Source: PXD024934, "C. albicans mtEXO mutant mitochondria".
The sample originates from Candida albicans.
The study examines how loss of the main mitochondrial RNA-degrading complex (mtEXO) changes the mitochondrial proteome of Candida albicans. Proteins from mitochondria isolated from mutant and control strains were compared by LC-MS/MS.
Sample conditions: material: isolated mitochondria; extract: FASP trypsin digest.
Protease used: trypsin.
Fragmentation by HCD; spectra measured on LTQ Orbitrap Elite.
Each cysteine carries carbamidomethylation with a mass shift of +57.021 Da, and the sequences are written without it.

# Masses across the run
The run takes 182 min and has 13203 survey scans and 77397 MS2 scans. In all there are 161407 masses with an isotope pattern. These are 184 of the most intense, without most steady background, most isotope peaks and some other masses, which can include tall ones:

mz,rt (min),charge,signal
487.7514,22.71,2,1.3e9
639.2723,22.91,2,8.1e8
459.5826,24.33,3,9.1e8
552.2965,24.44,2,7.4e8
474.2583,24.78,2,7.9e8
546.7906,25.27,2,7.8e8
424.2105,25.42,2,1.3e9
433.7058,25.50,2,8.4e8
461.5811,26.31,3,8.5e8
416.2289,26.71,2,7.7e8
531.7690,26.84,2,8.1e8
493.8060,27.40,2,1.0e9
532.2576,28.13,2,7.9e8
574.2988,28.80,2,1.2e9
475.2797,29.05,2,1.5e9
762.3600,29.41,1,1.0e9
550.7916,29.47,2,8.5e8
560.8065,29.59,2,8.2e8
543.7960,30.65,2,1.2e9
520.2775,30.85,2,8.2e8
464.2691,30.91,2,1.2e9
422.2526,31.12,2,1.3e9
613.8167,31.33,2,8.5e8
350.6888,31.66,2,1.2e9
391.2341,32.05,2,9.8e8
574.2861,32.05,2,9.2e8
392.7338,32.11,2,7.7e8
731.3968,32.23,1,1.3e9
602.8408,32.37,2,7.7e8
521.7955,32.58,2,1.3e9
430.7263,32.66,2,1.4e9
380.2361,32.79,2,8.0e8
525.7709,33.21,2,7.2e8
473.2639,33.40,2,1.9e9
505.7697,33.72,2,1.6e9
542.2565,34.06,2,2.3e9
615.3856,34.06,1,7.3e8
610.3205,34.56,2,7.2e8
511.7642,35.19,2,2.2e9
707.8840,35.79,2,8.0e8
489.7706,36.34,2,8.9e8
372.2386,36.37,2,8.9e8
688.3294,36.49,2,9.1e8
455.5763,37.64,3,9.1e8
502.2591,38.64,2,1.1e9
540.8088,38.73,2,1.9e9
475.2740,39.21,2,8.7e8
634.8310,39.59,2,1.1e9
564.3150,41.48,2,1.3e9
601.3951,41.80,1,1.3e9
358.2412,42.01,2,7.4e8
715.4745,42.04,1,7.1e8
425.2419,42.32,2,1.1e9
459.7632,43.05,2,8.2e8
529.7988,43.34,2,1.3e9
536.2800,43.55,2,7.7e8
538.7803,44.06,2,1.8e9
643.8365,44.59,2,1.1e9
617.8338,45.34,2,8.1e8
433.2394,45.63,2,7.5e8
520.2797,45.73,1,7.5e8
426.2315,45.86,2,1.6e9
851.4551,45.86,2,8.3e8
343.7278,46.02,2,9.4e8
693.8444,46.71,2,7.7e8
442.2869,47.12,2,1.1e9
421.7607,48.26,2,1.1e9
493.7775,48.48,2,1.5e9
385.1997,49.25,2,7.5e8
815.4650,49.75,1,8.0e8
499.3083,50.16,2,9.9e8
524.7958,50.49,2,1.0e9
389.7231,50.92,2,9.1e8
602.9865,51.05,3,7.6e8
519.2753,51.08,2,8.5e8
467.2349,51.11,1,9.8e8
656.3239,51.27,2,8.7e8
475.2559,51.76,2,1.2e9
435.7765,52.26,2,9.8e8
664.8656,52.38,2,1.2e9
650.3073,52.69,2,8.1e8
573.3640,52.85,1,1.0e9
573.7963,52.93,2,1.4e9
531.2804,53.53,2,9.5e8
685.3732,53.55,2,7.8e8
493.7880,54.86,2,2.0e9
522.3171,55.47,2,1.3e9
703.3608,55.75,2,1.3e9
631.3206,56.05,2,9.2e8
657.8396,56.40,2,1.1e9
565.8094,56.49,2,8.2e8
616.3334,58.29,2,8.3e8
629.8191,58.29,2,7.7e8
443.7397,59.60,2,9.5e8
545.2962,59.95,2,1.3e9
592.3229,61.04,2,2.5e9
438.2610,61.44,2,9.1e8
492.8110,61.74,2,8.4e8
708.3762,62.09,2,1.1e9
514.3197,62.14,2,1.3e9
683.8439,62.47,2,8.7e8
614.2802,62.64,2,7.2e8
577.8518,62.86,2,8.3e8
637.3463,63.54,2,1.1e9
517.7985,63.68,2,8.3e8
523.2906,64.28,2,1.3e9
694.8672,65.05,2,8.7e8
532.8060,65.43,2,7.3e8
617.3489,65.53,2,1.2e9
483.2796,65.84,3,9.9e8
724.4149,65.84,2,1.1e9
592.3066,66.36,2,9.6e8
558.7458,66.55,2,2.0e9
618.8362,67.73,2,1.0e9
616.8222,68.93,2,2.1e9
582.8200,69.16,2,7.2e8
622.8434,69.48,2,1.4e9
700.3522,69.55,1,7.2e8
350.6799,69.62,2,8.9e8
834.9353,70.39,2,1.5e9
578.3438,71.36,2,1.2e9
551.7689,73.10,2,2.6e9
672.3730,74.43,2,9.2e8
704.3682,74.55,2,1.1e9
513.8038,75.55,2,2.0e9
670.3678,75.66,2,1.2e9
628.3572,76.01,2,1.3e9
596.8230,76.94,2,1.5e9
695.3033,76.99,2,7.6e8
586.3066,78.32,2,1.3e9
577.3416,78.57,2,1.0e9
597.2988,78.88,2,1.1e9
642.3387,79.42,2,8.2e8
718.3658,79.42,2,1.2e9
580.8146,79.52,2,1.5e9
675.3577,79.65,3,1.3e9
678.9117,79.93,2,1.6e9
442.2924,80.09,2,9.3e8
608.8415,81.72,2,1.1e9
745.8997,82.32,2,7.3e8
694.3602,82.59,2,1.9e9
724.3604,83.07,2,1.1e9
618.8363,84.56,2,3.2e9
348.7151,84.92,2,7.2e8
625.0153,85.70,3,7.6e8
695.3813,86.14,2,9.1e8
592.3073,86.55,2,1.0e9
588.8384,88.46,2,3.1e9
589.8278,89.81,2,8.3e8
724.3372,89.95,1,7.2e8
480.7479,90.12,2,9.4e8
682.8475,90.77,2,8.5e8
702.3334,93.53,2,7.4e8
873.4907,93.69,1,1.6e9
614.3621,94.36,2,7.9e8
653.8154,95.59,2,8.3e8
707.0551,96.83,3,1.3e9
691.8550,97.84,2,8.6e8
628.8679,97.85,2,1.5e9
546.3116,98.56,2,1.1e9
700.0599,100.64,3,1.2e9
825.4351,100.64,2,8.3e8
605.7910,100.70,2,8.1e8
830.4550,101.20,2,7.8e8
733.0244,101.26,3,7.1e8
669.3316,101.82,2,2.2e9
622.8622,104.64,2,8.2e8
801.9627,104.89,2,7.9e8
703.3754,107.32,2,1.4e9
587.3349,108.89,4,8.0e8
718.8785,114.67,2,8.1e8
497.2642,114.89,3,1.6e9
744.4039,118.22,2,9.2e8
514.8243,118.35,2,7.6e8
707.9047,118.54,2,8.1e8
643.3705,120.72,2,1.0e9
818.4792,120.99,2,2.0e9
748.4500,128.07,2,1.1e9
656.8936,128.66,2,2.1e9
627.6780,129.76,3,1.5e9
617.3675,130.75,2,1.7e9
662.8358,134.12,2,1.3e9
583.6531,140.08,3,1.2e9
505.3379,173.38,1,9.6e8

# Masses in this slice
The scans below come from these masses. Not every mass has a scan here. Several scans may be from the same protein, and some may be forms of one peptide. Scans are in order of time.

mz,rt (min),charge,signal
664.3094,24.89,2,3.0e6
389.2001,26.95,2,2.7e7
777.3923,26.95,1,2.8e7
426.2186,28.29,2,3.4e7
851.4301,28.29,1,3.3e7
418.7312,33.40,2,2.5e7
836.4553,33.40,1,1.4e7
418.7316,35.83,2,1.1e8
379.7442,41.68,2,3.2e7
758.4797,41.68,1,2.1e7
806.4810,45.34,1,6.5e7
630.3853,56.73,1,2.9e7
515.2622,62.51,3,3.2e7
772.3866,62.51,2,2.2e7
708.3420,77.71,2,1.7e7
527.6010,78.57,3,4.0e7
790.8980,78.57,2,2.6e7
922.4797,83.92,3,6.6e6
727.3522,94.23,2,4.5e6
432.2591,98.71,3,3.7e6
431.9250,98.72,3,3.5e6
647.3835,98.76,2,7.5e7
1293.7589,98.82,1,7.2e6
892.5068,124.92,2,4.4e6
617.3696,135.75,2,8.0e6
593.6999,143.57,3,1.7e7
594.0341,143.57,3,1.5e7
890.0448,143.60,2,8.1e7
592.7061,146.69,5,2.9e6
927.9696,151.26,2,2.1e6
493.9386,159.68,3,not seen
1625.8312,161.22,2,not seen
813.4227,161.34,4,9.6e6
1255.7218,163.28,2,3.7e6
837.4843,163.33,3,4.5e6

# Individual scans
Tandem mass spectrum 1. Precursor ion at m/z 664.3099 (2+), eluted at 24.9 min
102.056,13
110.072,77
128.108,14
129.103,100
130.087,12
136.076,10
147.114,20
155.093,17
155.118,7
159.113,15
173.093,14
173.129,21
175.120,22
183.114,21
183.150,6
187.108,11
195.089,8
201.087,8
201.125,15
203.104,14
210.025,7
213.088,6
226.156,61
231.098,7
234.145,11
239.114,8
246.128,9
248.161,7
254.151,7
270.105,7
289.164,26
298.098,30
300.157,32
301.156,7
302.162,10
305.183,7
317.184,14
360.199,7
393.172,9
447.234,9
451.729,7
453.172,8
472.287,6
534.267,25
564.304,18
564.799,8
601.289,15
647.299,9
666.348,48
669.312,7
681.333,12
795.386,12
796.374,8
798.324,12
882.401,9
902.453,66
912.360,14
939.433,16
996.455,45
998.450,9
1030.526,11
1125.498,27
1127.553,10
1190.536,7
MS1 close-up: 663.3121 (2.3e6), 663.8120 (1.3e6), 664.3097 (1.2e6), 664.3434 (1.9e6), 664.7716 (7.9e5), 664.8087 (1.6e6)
Peak assignments:
y1 +R	175.120
y3 +GQ	360.199
y4 +S	447.234
y5 +S	534.267
y6 +F	681.333
y7 +N	795.386
y9 +GS	939.433
y10 +G	996.455
y11 +E	1125.498
b2 +VT	201.125
b2-H2O	183.114
a2	173.129
Imm-E	102.056
Plausible peptides:
#1 VTEGGSNFSSGQR picked at isotope +2, 0.90

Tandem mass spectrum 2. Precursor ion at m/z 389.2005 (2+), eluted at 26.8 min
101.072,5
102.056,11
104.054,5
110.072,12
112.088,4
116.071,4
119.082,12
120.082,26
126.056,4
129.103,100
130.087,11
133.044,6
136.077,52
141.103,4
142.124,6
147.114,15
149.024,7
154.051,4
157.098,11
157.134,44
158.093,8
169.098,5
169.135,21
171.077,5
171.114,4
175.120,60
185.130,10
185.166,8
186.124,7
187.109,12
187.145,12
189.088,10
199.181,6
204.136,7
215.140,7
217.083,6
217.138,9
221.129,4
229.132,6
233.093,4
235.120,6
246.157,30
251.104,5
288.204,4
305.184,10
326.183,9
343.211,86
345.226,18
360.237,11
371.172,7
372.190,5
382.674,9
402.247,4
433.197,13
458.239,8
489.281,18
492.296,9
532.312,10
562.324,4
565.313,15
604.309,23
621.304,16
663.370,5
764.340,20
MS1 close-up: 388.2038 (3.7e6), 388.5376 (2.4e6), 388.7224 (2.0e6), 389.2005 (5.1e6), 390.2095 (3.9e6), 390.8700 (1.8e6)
Peak assignments:
y1 +R	175.120
y2 +A	246.157
y3 +P	343.211
y4 +D	458.239
y5 +Y	621.304
b2 +GV	157.098
y1-NH3	158.093
y2-NH3	229.132
y3-NH3	326.183
a2	129.103
internal-PA-CO	141.103
internal-PA	169.098
Imm-R-NH3	112.088
Imm-Y	136.077
Plausible peptides:
#1 GVYDPAR, 0.98
Another precursor seems to contribute: ALITCDEGKR (3+, m/z 388.20): b2 185.130, y3 360.237, y4 489.281, y5 604.309, y6 764.340

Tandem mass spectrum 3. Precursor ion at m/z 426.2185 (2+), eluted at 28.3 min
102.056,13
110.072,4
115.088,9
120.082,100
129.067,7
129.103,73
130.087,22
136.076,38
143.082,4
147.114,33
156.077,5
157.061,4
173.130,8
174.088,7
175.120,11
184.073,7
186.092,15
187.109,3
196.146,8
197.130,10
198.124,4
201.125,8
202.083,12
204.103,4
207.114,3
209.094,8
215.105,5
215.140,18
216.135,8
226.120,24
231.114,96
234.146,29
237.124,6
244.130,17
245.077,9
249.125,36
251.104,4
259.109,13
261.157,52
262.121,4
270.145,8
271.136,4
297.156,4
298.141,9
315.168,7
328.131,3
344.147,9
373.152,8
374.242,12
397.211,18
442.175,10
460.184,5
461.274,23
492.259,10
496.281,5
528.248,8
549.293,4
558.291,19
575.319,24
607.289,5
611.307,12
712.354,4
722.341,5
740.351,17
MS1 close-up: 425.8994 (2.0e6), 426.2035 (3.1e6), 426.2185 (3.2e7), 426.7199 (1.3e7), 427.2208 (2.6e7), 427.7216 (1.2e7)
Peak assignments:
y1 +K	147.114
y2 +N	261.157
y3 +L	374.242
y4 +S	461.274
y5 +N	575.319
y1-H2O	129.103
y1-NH3	130.087
y2-NH3	244.130
y5-NH3	558.291
b2-H2O	259.109
b3-H2O	373.152
b4-H2O	460.184
a1	102.056
a2	249.125
internal-NSL-H2O	297.156
internal-NSL	315.168
Imm-F	120.082
Plausible peptides:
#1 EFNSLNK, 0.90

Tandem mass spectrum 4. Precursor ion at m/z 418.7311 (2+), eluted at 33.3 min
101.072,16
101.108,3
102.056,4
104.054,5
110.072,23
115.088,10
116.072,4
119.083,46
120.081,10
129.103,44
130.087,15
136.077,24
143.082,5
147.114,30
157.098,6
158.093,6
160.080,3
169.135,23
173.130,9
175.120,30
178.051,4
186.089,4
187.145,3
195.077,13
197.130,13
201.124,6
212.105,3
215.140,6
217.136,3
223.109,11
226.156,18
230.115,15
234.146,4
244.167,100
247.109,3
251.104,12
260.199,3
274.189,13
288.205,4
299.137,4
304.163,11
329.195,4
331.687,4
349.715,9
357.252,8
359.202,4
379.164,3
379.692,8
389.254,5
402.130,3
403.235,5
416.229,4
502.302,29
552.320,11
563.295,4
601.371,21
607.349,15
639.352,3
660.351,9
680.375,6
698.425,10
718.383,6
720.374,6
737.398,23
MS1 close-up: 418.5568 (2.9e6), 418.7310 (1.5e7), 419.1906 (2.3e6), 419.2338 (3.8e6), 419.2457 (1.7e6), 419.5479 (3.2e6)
Peak assignments:
y1 +K	147.114
y2 +P	244.167
y3 +L	357.252
y5 +SY	607.349
b2 +TQ	230.115
y1-H2O	129.103
y1-NH3	130.087
y2-H2O	226.156
y4-H2O	502.302
y6-NH3	718.383
y6-H2O++	359.202
b2-H2O	212.105
b3-H2O	299.137
internal-QSY	379.164
Imm-Q	101.072
Imm-K	101.108
Imm-Y	136.077
Plausible peptides:
#1 TQSYLPK, 0.99

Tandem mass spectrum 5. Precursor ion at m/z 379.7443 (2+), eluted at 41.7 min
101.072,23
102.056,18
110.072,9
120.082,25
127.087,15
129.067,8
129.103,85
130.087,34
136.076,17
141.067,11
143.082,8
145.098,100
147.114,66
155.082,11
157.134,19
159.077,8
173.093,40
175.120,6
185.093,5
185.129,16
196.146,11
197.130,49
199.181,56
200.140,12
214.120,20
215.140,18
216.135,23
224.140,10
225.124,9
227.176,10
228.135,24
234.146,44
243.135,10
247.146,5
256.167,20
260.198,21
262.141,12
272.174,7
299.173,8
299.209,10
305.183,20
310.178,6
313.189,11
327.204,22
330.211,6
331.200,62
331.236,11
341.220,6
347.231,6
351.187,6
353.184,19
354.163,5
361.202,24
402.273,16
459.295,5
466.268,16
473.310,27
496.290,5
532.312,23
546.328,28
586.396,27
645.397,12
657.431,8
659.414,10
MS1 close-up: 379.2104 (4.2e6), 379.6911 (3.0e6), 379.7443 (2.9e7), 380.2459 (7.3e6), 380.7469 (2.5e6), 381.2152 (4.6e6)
Peak assignments:
y1 +K	147.114
y2 +L	260.198
y3 +A	331.236
y4 +A	402.273
y5 +A	473.310
y6 +L	586.396
y7 +A	657.431
b2 +TA	173.093
y1-H2O	129.103
y1-NH3	130.087
b2-H2O	155.082
a2	145.098
internal-AAA	214.120
internal-ALA	256.167
internal-ALAA	327.204
Plausible peptides:
#1 TALAAALK, 0.99

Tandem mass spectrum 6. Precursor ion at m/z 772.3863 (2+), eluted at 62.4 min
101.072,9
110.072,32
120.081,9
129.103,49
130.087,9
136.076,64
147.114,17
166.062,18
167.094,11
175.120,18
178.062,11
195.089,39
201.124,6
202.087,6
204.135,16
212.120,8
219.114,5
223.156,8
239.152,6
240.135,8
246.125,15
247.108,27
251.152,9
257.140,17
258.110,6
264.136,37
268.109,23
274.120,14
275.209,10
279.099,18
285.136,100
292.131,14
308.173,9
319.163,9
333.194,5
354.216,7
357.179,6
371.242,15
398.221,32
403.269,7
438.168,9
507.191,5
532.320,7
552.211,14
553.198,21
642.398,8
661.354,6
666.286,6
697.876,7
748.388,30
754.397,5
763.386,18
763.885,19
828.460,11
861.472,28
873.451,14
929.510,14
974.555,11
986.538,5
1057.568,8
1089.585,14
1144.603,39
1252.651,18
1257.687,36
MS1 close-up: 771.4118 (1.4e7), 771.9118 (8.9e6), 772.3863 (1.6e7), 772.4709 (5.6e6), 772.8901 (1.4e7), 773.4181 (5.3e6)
Peak assignments:
y1 +K	147.114
y2 +K	275.209
y3 +Q	403.269
y5 +EE	661.354
y6 +S	748.388
y7 +L	861.472
y8 +I	974.555
y9 +D	1089.585
y10 +Y	1252.651
b2 +QY	292.131
y1-H2O	129.103
y1-NH3	130.087
b2-H2O	274.120
b3-NH3	438.168
b4-H2O	552.211
b4-NH3	553.198
b5-NH3	666.286
a1	101.072
a2	264.136
precursor-H2O++	763.386
Imm-Y	136.076
precursor-H2O++ iso1	763.885
Plausible peptides:
#1 QYYDILSEEQKK, 0.99
Another precursor seems to contribute: FHLSQTGEASIPVR (2+, m/z 771.41): y1 175.120, b2 285.136, y3 371.242, b3 398.221, y6 642.398, y8 828.460, y9 929.510, y10 1057.568, y11 1144.603, y12 1257.687

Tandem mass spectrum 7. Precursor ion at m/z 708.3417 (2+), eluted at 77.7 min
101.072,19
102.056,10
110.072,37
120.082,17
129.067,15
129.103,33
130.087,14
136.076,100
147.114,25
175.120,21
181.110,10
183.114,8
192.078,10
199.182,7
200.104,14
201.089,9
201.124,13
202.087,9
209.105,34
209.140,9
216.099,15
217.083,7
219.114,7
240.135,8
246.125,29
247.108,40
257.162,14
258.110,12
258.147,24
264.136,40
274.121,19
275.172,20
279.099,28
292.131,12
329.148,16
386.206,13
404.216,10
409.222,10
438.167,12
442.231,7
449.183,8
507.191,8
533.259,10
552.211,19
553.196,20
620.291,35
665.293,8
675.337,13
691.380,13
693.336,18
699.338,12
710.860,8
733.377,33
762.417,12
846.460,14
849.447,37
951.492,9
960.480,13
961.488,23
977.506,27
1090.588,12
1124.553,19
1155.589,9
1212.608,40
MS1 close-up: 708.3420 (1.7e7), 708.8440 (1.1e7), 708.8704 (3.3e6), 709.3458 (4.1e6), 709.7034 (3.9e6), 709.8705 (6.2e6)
Against scan 6, the neutral mass is about 128.09 Da lighter. Recurring here: that scan's b2 and y1. Shifted by that mass: scan 6's y3 to 275.172 (y2 here), y5 to 533.259 (y4 here), y6 to 620.291 (y5 here), y7 to 733.377 (y6 here), y8 to 846.460 (y7 here).
Peak assignments:
y1 +K	147.114
y2 +Q	275.172
y3 +E	404.216
y4 +E	533.259
y5 +S	620.291
y6 +L	733.377
y7 +I	846.460
y8 +D	961.488
y9 +Y	1124.553
b2 +QY	292.131
y1-H2O	129.103
y1-NH3	130.087
y2-H2O	257.162
y2-NH3	258.147
y3-H2O	386.206
b2-H2O	274.121
b3-NH3	438.167
b4-H2O	552.211
b4-NH3	553.196
b5-H2O	665.293
a1	101.072
a2	264.136
precursor-H2O++	699.338
internal-LS-H2O	183.114
internal-LS	201.124
internal-SE	217.083
internal-EQ	258.110
internal-YD	279.099
Imm-E	102.056
Imm-Y	136.076
Plausible peptides:
#1 QYYDILSEEQK, 0.99

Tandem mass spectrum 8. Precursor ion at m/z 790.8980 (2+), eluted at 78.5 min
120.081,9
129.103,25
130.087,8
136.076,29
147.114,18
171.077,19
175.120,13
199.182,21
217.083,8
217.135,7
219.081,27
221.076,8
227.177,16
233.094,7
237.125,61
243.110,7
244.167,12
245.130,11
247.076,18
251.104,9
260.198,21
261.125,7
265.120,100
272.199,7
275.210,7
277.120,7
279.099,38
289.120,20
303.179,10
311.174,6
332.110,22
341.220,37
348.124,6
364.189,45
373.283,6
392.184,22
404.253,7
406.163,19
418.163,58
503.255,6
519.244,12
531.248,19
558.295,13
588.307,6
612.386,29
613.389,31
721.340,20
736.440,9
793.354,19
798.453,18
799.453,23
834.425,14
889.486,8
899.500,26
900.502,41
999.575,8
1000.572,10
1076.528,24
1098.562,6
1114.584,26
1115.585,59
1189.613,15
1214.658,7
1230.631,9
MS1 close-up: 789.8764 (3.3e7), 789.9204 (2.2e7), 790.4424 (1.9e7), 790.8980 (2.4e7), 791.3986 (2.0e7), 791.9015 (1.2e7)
Peak assignments:
y1 +K	147.114
y2 +K	275.210
y3 +E	404.253
y6 +SDD	721.340
y7 +I	834.425
y9 +NQ	1076.528
y10 +L	1189.613
b2 +YD	279.099
b3 +I	392.184
y1-H2O	129.103
y1-NH3	130.087
a2	251.104
a3	364.189
internal-ILN	341.220
Imm-Y	136.076
Plausible peptides:
#1 YDILNQISDDEKK, 0.99

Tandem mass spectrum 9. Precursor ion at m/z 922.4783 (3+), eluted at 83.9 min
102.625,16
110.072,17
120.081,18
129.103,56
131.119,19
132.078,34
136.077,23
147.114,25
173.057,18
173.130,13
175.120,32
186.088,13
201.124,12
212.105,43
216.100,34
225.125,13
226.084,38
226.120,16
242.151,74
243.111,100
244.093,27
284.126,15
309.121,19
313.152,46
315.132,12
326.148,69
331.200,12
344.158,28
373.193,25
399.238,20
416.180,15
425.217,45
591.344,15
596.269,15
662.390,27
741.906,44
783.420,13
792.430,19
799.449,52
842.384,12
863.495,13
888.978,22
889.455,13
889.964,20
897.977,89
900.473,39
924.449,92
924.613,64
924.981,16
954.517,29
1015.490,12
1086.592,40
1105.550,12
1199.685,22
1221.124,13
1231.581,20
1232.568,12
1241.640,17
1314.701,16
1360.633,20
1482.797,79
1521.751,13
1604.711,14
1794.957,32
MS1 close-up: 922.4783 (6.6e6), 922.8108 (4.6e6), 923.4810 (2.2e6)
Peak assignments:
y1 +R	175.120
y5	591.344
y6 +A	662.390
y7 +H	799.449
y10 +STV	1086.592
y11 +I	1199.685
y12 +D	1314.701
y14 +PA	1482.797
y14++	741.906
y15++ +T	792.430
y17 +PN	1794.957
y17++	897.977
y18++ +L	954.517
b2 +NQ	243.111
b3 +T	344.158
y15-H2O++	783.420
y17-H2O++	888.978
y17-NH3++	889.455
b2-NH3	226.084
b3-H2O	326.148
b4-H2O	425.217
internal-TV-CO	173.130
internal-NA	186.088
internal-TV	201.124
internal-PN	212.105
internal-TN	216.100
internal-PAD	284.126
internal-PNT	313.152
internal-NAE	315.132
internal-TNAE	416.180
internal-PNTPAD	596.269
Imm-H	110.072
y17-NH3++ iso1	889.964
Plausible peptides:
#1 NQTVTNAELPNTPADISTVHATTTLR, 0.99

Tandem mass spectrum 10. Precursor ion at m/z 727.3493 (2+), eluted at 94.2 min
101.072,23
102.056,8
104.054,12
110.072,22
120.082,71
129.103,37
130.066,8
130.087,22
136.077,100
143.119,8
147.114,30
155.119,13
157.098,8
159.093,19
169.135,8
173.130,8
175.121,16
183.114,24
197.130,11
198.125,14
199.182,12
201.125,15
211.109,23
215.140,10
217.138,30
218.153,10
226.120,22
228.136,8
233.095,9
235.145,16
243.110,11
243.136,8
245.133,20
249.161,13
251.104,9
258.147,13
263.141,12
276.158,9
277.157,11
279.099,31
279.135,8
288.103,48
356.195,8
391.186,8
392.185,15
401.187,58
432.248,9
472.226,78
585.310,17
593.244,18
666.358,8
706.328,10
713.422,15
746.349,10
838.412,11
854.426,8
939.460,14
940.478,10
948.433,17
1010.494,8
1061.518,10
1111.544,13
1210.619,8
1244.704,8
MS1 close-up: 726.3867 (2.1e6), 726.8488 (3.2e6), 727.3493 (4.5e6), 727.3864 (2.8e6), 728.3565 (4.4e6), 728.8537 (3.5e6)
Peak assignments:
y1 +K	147.114
y2 +E	276.158
y3 +D	391.186
y5 +SD	593.244
y6 +I	706.328
y8 +NQ	948.433
y9 +L	1061.518
b2 +YD	279.099
b3 +I	392.185
y1-H2O	129.103
y1-NH3	130.087
y2-H2O	258.147
a2	251.104
internal-LNQ	356.195
Imm-Q	101.072
Imm-E	102.056
Imm-Y	136.077
Plausible peptides:
#1 YDILNQISDDEK picked at isotope +1, 0.99

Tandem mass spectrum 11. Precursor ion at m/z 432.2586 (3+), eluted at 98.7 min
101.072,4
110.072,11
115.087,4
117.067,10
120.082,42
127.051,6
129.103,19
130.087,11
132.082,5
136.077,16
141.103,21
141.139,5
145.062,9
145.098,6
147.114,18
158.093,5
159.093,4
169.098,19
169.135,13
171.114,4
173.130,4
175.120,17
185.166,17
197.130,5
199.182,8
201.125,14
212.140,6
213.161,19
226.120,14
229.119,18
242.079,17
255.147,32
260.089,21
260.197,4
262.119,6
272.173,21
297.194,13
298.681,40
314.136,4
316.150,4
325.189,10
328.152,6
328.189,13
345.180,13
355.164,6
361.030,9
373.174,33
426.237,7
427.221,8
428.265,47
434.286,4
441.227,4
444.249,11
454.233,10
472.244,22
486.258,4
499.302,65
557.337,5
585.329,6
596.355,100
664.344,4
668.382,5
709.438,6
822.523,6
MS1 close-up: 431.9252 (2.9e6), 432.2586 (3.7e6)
Peak assignments:
y1 +R	175.120
y2 +P	272.173
y4 +GV	428.265
y5 +A	499.302
y6 +P	596.355
y6++	298.681
y7 +I	709.438
y8 +I	822.523
b2 +GS	145.062
b3 +D	260.089
b4 +L	373.174
b5 +V	472.244
b6 +I	585.329
y1-NH3	158.093
y2-NH3	255.147
b2-H2O	127.051
b3-H2O	242.079
b4-H2O	355.164
b5-H2O	454.233
a2	117.067
a4	345.180
a5	444.249
internal-PA-CO	141.103
internal-PA	169.098
internal-VP-CO	169.135
internal-LV-CO	185.166
internal-VP	197.130
internal-DL-CO	201.125
internal-LV	213.161
internal-PAG	226.120
internal-DL	229.119
internal-SDL	316.150
internal-PAGV	325.189
internal-DLV	328.189
Plausible peptides:
#1 GSDLVIIPAGVPR picked at isotope +1, 0.99

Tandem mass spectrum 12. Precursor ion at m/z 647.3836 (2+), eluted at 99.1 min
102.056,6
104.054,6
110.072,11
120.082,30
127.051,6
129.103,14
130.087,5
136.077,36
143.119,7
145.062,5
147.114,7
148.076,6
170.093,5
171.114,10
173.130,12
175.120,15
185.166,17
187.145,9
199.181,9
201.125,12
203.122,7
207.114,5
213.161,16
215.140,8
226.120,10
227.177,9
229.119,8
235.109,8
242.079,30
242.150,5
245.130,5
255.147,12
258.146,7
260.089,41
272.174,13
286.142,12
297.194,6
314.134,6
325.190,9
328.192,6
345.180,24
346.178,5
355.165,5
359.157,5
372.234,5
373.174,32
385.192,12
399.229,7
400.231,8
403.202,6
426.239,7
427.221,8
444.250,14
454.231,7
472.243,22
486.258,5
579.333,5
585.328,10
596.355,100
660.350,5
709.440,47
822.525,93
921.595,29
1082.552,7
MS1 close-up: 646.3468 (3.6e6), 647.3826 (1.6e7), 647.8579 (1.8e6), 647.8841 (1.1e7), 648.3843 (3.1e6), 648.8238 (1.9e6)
Peak assignments:
y1 +R	175.120
y2 +P	272.174
y6	596.355
y7 +I	709.440
y8 +I	822.525
y9 +V	921.595
b2 +GS	145.062
b3 +D	260.089
b4 +L	373.174
b5 +V	472.243
b6 +I	585.328
y2-NH3	255.147
y6-NH3	579.333
b2-H2O	127.051
b3-H2O	242.079
b4-H2O	355.165
b5-H2O	454.231
a4	345.180
a5	444.250
internal-LV-CO	185.166
internal-II-CO	199.181
internal-DL-CO	201.125
internal-LV	213.161
internal-PAG	226.120
internal-II	227.177
internal-DL	229.119
internal-PAGV	325.190
internal-DLV	328.192
Plausible peptides:
#1 GSDLVIIPAGVPR, 0.99

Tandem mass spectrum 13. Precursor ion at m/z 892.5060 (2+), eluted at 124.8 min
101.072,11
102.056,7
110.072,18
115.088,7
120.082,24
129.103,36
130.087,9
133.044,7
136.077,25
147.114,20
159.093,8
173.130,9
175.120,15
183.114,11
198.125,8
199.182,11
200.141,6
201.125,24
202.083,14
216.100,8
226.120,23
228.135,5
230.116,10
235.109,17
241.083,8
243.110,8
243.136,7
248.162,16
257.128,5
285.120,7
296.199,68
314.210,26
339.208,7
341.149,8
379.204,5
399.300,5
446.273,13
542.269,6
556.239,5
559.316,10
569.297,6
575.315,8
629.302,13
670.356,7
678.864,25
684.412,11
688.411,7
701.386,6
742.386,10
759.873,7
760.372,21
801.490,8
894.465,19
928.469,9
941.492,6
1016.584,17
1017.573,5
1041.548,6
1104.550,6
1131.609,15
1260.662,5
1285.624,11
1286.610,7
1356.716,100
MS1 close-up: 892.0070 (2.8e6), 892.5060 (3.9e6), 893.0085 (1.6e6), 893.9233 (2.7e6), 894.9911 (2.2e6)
Peak assignments:
y1 +R	175.120
y4 +GTI	446.273
y5 +E	575.315
y6 +L	688.411
y7 +L	801.490
y9 +SQ	1016.584
y10 +D	1131.609
y12 +PQ	1356.716
y12++	678.864
b2 +LS	201.125
b3 +I	314.210
y12-NH3++	670.356
b2-H2O	183.114
b3-H2O	296.199
a2	173.130
internal-PQ-CO	198.125
internal-SQ	216.100
internal-PQ	226.120
internal-LE	243.136
internal-IPQ	339.208
internal-PQD	341.149
internal-PQDSQ	556.239
Imm-Q	101.072
Imm-E	102.056
Plausible peptides:
#1 LSIIPQDSQLLEGTIR picked at isotope +1, 0.99

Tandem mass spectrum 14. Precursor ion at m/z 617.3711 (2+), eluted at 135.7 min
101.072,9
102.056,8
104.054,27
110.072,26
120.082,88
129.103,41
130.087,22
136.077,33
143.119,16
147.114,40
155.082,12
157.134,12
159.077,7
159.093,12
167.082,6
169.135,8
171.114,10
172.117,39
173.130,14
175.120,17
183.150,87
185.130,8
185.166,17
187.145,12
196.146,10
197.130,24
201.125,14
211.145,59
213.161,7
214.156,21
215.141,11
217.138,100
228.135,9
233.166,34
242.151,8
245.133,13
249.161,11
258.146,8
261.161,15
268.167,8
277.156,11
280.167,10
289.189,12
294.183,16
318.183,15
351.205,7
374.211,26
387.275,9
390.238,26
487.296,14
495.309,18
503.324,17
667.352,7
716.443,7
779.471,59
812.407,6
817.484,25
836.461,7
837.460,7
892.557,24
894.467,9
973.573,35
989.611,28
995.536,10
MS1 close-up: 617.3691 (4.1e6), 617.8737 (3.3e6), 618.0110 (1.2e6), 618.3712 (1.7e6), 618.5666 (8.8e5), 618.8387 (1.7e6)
Peak assignments:
y1 +K	147.114
y3 +AA	289.189
y4 +T	390.238
y5 +L	503.324
y7 +YL	779.471
y8 +L	892.557
y9 +P	989.611
y9++	495.309
b2 +ML	245.133
y1-H2O	129.103
y1-NH3	130.087
y2-NH3	201.125
a2	217.138
internal-PLY	374.211
internal-LPLY	487.296
Imm-M	104.054
Imm-Y	136.077
Plausible peptides:
#1 MLPLYLLTAAK, 0.90

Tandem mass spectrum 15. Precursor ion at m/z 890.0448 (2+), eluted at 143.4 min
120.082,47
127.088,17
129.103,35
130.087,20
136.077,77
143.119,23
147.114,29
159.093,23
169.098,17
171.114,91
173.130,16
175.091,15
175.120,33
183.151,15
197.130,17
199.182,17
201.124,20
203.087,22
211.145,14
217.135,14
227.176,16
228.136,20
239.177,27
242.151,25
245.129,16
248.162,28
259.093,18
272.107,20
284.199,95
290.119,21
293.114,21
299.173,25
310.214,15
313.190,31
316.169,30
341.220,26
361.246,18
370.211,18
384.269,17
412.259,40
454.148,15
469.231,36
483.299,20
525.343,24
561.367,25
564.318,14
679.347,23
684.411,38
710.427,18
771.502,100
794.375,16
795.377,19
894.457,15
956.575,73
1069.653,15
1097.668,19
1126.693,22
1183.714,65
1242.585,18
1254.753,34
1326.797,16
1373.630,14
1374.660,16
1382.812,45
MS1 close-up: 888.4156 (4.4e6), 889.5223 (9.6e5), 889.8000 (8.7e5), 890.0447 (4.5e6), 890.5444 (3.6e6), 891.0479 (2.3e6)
Peak assignments:
y1 +K	147.114
y2 +T	248.162
y3 +L	361.246
y5 +SL	561.367
y7 +PL	771.502
y9 +GQ	956.575
y11 +GI	1126.693
y12 +G	1183.714
y13 +A	1254.753
y15 +GA	1382.812
b2 +VA	171.114
b3 +I	284.199
b6 +LGA	525.343
b9 +AGG	710.427
y1-H2O	129.103
y1-NH3	130.087
a2	143.119
internal-LS-CO	173.130
internal-PL-CO	183.151
internal-IL-CO	199.182
internal-LS	201.124
internal-PL	211.145
internal-IL	227.176
internal-GGI	228.136
internal-LGA	242.151
internal-IGQ	299.173
internal-LGAA	313.190
Plausible peptides:
#1 VAILGAAGGIGQPLSLLTK, 0.99

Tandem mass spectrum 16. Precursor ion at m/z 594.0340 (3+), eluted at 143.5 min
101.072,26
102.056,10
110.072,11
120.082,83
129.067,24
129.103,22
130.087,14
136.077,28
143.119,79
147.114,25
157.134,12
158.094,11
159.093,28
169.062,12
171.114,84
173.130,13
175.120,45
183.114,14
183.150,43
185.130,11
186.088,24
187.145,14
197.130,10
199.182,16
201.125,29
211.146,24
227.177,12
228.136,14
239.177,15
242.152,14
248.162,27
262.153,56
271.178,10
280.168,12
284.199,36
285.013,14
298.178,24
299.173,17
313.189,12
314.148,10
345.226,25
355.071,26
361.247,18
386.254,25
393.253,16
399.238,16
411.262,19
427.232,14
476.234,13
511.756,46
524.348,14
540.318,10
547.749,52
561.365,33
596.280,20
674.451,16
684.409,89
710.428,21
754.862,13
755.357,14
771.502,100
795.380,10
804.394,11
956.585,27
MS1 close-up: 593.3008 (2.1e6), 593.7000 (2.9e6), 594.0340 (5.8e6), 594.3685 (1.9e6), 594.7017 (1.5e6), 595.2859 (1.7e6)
Peak assignments:
y1 +K	147.114
y2 +T	248.162
y3 +L	361.247
y5 +SL	561.365
y6 +L	674.451
y7 +P	771.502
y7++	386.254
y9 +GQ	956.585
b2 +VA	171.114
b3 +I	284.199
b9	710.428
y1-H2O	129.103
y1-NH3	130.087
a2	143.119
internal-AGG	186.088
internal-GGI	228.136
internal-LGA	242.152
internal-PLS-H2O	280.168
internal-PLS	298.178
internal-IGQ	299.173
internal-LGAA	313.189
internal-PLSL	411.262
internal-PLSLL	524.348
Imm-Q	101.072
Plausible peptides:
#1 VAILGAAGGIGQPLSLLTK picked at isotope +1, 0.99

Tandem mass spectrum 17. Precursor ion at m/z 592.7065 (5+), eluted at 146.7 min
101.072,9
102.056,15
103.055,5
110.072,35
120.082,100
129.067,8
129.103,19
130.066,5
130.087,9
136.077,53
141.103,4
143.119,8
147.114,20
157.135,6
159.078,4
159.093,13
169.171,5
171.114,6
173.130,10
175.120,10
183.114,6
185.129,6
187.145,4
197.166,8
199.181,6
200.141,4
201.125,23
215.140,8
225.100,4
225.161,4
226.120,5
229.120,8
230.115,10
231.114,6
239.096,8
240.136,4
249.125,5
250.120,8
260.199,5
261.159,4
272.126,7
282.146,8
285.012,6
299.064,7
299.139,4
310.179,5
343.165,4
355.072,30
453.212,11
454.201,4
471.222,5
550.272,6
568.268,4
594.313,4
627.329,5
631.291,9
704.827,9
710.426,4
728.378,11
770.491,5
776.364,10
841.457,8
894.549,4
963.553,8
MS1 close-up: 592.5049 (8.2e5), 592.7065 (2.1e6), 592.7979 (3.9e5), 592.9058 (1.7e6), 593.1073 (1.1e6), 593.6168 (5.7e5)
Peak assignments:
y1 +K	147.114
y2 +L	260.199
y6	710.426
y8 +AL	894.549
b4	471.222
y1-H2O	129.103
y1-NH3	130.087
b2-H2O	225.100
b4-H2O	453.212
b4-NH3	454.201
b5-H2O	550.272
a1	101.072
internal-AL-CO	157.135
internal-AL	185.129
internal-LD-CO	201.125
internal-LD	229.120
internal-NLD	343.165
Imm-E	102.056
Imm-H	110.072
Imm-F	120.082
Imm-Y	136.077
Imm-W	159.093
Plausible peptides:
#1 QNLDPFNYYTDKEIWHALELAHLK picked at isotope +1, 0.85
#2 none of these, 0.15

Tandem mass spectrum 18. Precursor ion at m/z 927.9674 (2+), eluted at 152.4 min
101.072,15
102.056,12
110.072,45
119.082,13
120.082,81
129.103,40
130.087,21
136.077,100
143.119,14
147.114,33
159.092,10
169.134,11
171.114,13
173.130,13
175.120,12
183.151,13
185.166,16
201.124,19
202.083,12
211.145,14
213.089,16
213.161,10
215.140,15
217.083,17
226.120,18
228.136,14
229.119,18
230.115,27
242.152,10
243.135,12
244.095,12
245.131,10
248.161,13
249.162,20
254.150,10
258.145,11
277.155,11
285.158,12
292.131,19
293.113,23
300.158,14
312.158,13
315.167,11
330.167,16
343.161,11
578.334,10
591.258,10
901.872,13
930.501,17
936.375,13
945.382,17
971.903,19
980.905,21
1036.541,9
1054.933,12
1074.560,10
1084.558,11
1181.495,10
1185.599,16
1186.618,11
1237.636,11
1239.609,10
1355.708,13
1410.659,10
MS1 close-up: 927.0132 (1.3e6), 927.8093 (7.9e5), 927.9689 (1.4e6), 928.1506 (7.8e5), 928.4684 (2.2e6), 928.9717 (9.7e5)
Peak assignments: no ion series assigned
Plausible peptides: none found

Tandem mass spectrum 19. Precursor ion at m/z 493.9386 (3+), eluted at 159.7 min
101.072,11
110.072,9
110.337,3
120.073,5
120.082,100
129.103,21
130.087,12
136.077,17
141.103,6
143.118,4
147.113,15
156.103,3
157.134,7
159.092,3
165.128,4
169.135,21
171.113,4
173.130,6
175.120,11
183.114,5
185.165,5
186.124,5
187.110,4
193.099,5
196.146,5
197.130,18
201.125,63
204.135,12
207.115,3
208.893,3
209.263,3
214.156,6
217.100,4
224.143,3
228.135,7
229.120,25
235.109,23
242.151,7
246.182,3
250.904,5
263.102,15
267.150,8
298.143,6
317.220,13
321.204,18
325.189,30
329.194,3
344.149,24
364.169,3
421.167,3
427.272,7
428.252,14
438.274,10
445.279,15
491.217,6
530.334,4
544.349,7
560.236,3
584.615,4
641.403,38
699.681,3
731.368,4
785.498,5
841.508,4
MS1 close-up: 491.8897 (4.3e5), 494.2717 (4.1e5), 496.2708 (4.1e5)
Peak assignments:
y1 +K	147.113
y2 +G	204.135
y3 +L	317.220
y4 +Q	445.279
y5 +V	544.349
y6 +P	641.403
y6++	321.204
b2 +DL	229.120
b3 +D	344.149
b4 +F	491.217
y1-H2O	129.103
y1-NH3	130.087
y2-H2O	186.124
y2-NH3	187.110
y4-H2O	427.272
y4-NH3	428.252
a2	201.125
internal-LG-CO	143.118
internal-PV-CO	169.135
internal-LG	171.113
internal-PV	197.130
internal-FS-CO	207.115
internal-QL-CO	214.156
internal-FS-H2O	217.100
internal-VQ	228.135
internal-FS	235.109
internal-QL	242.151
internal-DF	263.102
internal-PVQ	325.189
internal-LPVQ	438.274
Imm-Q	101.072
Imm-F	120.082
Plausible peptides:
#1 DLDFFSLPVQLGK picked at isotope +1, 0.99

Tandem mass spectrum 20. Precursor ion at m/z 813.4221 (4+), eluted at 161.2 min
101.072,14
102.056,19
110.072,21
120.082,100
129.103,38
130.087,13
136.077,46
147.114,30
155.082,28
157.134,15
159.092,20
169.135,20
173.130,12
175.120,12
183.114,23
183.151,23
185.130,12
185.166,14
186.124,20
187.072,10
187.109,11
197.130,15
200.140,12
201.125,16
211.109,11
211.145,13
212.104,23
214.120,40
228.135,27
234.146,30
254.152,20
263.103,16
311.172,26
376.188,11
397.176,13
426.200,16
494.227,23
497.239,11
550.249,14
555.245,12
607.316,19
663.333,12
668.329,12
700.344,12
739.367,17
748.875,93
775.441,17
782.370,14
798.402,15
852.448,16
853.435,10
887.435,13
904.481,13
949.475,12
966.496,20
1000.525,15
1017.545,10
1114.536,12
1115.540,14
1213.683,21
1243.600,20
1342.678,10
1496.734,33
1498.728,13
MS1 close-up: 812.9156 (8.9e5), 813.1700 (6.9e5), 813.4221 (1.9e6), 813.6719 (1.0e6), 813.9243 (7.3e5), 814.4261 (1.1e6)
Peak assignments:
y1 +K	147.114
y2 +S	234.146
y5 +NSD	550.249
y6 +I	663.333
y8 +SH	887.435
y9 +L	1000.525
y10 +D	1115.540
y12 +GA	1243.600
y13 +V	1342.678
y14++ +G	700.344
y15 +P	1496.734
y15++	748.875
y16++ +V	798.402
b2 +LN	228.135
b7	782.370
b9 +LA	966.496
y1-H2O	129.103
y1-NH3	130.087
b2-NH3	211.109
b9-NH3	949.475
a2	200.140
internal-PG	155.082
internal-LA-CO	157.134
internal-VP-CO	169.135
internal-LS-CO	173.130
internal-LS-H2O	183.114
internal-LA	185.130
internal-NV-CO	186.124
internal-AD	187.072
internal-VP	197.130
internal-LS	201.125
internal-NP	212.104
internal-NV	214.120
internal-VPG	254.152
internal-FD	263.103
internal-PNV	311.172
internal-LFD	376.188
internal-PNVD	426.200
internal-PGVGAD	497.239
internal-PNVDE	555.245
internal-PNVDEL	668.329
Imm-E	102.056
Imm-H	110.072
Imm-F	120.082
Plausible peptides:
#1 LNPNVDELALFDVVNVPGVGADLSHINSDSK picked at isotope +2, 0.95

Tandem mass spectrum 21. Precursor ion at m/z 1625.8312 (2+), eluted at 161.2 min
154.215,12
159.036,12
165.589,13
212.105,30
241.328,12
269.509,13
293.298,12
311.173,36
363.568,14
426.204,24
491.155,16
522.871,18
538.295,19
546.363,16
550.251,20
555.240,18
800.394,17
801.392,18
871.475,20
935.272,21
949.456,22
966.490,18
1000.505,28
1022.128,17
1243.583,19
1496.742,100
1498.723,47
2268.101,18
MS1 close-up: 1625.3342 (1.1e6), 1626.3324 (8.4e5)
Peak assignments:
y5	550.251
y7 +HI	800.394
y9 +LS	1000.505
y12 +GAD	1243.583
y15 +PGV	1496.742
b5	538.295
b9	966.490
b9-NH3	949.456
internal-PNV	311.173
internal-PNVDE	555.240
y7 iso1	801.392
Plausible peptides:
#1 LNPNVDELALFDVVNVPGVGADLSHINSDSK picked at isotope +2, 0.40
#2 LNPNVDELALFDVVN(deam)VPGVGADLSHINSDSK picked at isotope +1, 0.20
#3 none of these, 0.40

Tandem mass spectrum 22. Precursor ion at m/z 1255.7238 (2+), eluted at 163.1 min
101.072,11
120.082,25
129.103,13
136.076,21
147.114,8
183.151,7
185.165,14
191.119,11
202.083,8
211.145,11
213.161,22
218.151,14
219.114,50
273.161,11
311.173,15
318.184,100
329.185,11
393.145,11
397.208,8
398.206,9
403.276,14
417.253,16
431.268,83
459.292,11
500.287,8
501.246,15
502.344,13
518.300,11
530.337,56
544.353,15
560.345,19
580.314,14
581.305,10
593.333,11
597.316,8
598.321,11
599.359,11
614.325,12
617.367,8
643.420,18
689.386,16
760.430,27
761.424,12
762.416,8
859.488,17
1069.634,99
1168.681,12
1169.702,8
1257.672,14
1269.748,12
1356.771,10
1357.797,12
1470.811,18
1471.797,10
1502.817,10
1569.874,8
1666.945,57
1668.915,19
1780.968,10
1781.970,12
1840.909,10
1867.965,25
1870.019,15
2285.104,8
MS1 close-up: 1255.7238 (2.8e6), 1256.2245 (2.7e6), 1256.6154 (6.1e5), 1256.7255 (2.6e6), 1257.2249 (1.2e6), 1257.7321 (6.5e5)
Peak assignments:
y1 +K	147.114
y2 +A	218.151
y4 +LQ	459.292
y5 +T	560.345
y6 +E	689.386
y7 +A	760.430
y8 +V	859.488
y10 +PI	1069.634
y11 +V	1168.681
y12 +T	1269.748
y13 +S	1356.771
y14 +N	1470.811
y15 +V	1569.874
y16 +P	1666.945
y17 +N	1780.968
b2 +AF	219.114
b3 +V	318.184
b4 +L	431.268
b5 +V	530.337
b6 +I	643.420
y1-H2O	129.103
y3-NH3	329.185
a2	191.119
a5	502.344
internal-PI-CO	183.151
internal-VL-CO	185.165
internal-SN	202.083
internal-PI	211.145
internal-VL	213.161
internal-NPV	311.173
internal-SNPV	398.206
internal-PVNSTV	598.321
Imm-Q	101.072
Imm-F	120.082
y17 iso1	1781.970
Plausible peptides:
#1 AFVLVISNPVNSTVPIVAETLQAK, 0.99

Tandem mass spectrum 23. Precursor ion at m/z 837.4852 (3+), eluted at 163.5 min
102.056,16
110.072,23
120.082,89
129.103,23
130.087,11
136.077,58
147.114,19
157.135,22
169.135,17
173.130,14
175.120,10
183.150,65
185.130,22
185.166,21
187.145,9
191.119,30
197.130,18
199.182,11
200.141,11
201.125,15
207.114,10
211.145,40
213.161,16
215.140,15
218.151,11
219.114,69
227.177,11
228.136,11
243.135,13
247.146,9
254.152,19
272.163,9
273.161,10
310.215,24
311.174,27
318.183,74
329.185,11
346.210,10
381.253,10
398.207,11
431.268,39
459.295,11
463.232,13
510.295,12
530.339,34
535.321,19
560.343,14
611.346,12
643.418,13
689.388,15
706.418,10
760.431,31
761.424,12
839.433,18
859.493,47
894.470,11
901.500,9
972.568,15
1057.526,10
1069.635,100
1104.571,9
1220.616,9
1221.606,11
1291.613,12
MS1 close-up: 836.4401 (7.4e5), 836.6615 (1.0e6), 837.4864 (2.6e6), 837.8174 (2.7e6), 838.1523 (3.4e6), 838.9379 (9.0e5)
The same neutral mass as scan 22, at another charge and at about the same time. Recurring here: that scan's y1, y2, y4, y5, y6, y7, y8 and y10.
Peak assignments:
y1 +K	147.114
y2 +A	218.151
y3 +Q	346.210
y4 +L	459.295
y5 +T	560.343
y6 +E	689.388
y7 +A	760.431
y8 +V	859.493
y10 +PI	1069.635
y10++	535.321
b2 +AF	219.114
b3 +V	318.183
b4 +L	431.268
b5 +V	530.339
b6 +I	643.418
y1-H2O	129.103
y1-NH3	130.087
y2-H2O	200.141
y2-NH3	201.125
y3-NH3	329.185
y5-NH3++	272.163
a2	191.119
internal-PV-CO	169.135
internal-PI-CO	183.150
internal-VL-CO	185.166
internal-TL-CO	187.145
internal-PV	197.130
internal-PI	211.145
internal-VL	213.161
internal-TL	215.140
internal-FV	247.146
internal-VPI	310.215
internal-NPV	311.174
internal-PIVA	381.253
internal-SNPV	398.207
internal-PIVAE	510.295
internal-PIVAET	611.346
Imm-E	102.056
Imm-F	120.082
Plausible peptides:
#1 AFVLVISNPVNSTVPIVAETLQAK, 0.99

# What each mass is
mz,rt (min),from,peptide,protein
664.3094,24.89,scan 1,VTEGGSNFSSGQR picked at isotope +2,ATP-binding cassette bilirubin transporter (A0A1D8PTN6)
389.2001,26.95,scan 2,GVYDPAR,MDH1
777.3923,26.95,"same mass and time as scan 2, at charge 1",GVYDPAR,MDH1
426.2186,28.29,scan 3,EFNSLNK,-
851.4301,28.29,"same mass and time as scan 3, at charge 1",EFNSLNK,-
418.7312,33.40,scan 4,TQSYLPK,MDH1
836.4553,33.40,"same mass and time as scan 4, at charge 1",TQSYLPK,MDH1
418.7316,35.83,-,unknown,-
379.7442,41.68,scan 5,TALAAALK,MDH1
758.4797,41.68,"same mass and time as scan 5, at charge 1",TALAAALK,MDH1
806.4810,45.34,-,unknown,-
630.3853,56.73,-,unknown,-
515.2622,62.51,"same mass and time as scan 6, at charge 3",QYYDILSEEQKK,MDH1
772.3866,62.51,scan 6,QYYDILSEEQKK,MDH1
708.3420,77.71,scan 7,QYYDILSEEQK,MDH1
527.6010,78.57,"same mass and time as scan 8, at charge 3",YDILNQISDDEKK,MDH1
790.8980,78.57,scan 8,YDILNQISDDEKK,MDH1
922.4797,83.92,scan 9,NQTVTNAELPNTPADISTVHATTTLR,ATP-binding cassette bilirubin transporter (A0A1D8PTN6)
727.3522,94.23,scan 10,YDILNQISDDEK picked at isotope +1,MDH1
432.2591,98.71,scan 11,GSDLVIIPAGVPR picked at isotope +1,MDH1
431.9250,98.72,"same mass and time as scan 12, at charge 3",GSDLVIIPAGVPR,MDH1
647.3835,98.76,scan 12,GSDLVIIPAGVPR,MDH1
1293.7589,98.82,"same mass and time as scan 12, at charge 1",GSDLVIIPAGVPR,MDH1
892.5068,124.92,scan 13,LSIIPQDSQLLEGTIR picked at isotope +1,ATP-binding cassette bilirubin transporter (A0A1D8PTN6)
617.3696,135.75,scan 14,MLPLYLLTAAK,-
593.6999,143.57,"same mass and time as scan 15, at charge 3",VAILGAAGGIGQPLSLLTK,MDH1
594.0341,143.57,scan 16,VAILGAAGGIGQPLSLLTK picked at isotope +1,MDH1
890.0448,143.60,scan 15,VAILGAAGGIGQPLSLLTK,MDH1
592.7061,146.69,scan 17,QNLDPFNYYTDKEIWHALELAHLK picked at isotope +1,ATP-binding cassette bilirubin transporter (A0A1D8PTN6)
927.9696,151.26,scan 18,unknown,-
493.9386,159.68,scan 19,DLDFFSLPVQLGK picked at isotope +1,MDH1
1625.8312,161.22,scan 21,LNPNVDELALFDVVNVPGVGADLSHINSDSK picked at isotope +2 (only a guess),"MDH1, if the peptide is right"
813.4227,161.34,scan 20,LNPNVDELALFDVVNVPGVGADLSHINSDSK picked at isotope +2,MDH1
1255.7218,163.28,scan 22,AFVLVISNPVNSTVPIVAETLQAK,MDH1
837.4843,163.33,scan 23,AFVLVISNPVNSTVPIVAETLQAK,MDH1

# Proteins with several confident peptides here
- Scans 1, 9, 13 and 17: 4 peptides of ATP-binding cassette bilirubin transporter (CAALFM_CR08200CA, A0A1D8PTN6). These scans cover residues 235-260, 1319-1358 and 1379-1391 of its 1490 residues.
- Scans 2, 4, 5, 6, 7, 8, 10, 11, 12, 15, 16, 19, 20, 22 and 23: 12 peptides of Malate dehydrogenase, cytoplasmic (MDH1, P83778). These scans cover residues 4-60, 66-86, 117-147, 200-211, 283-295 and 303-315 of its 337 residues. Scan 21 may belong here too.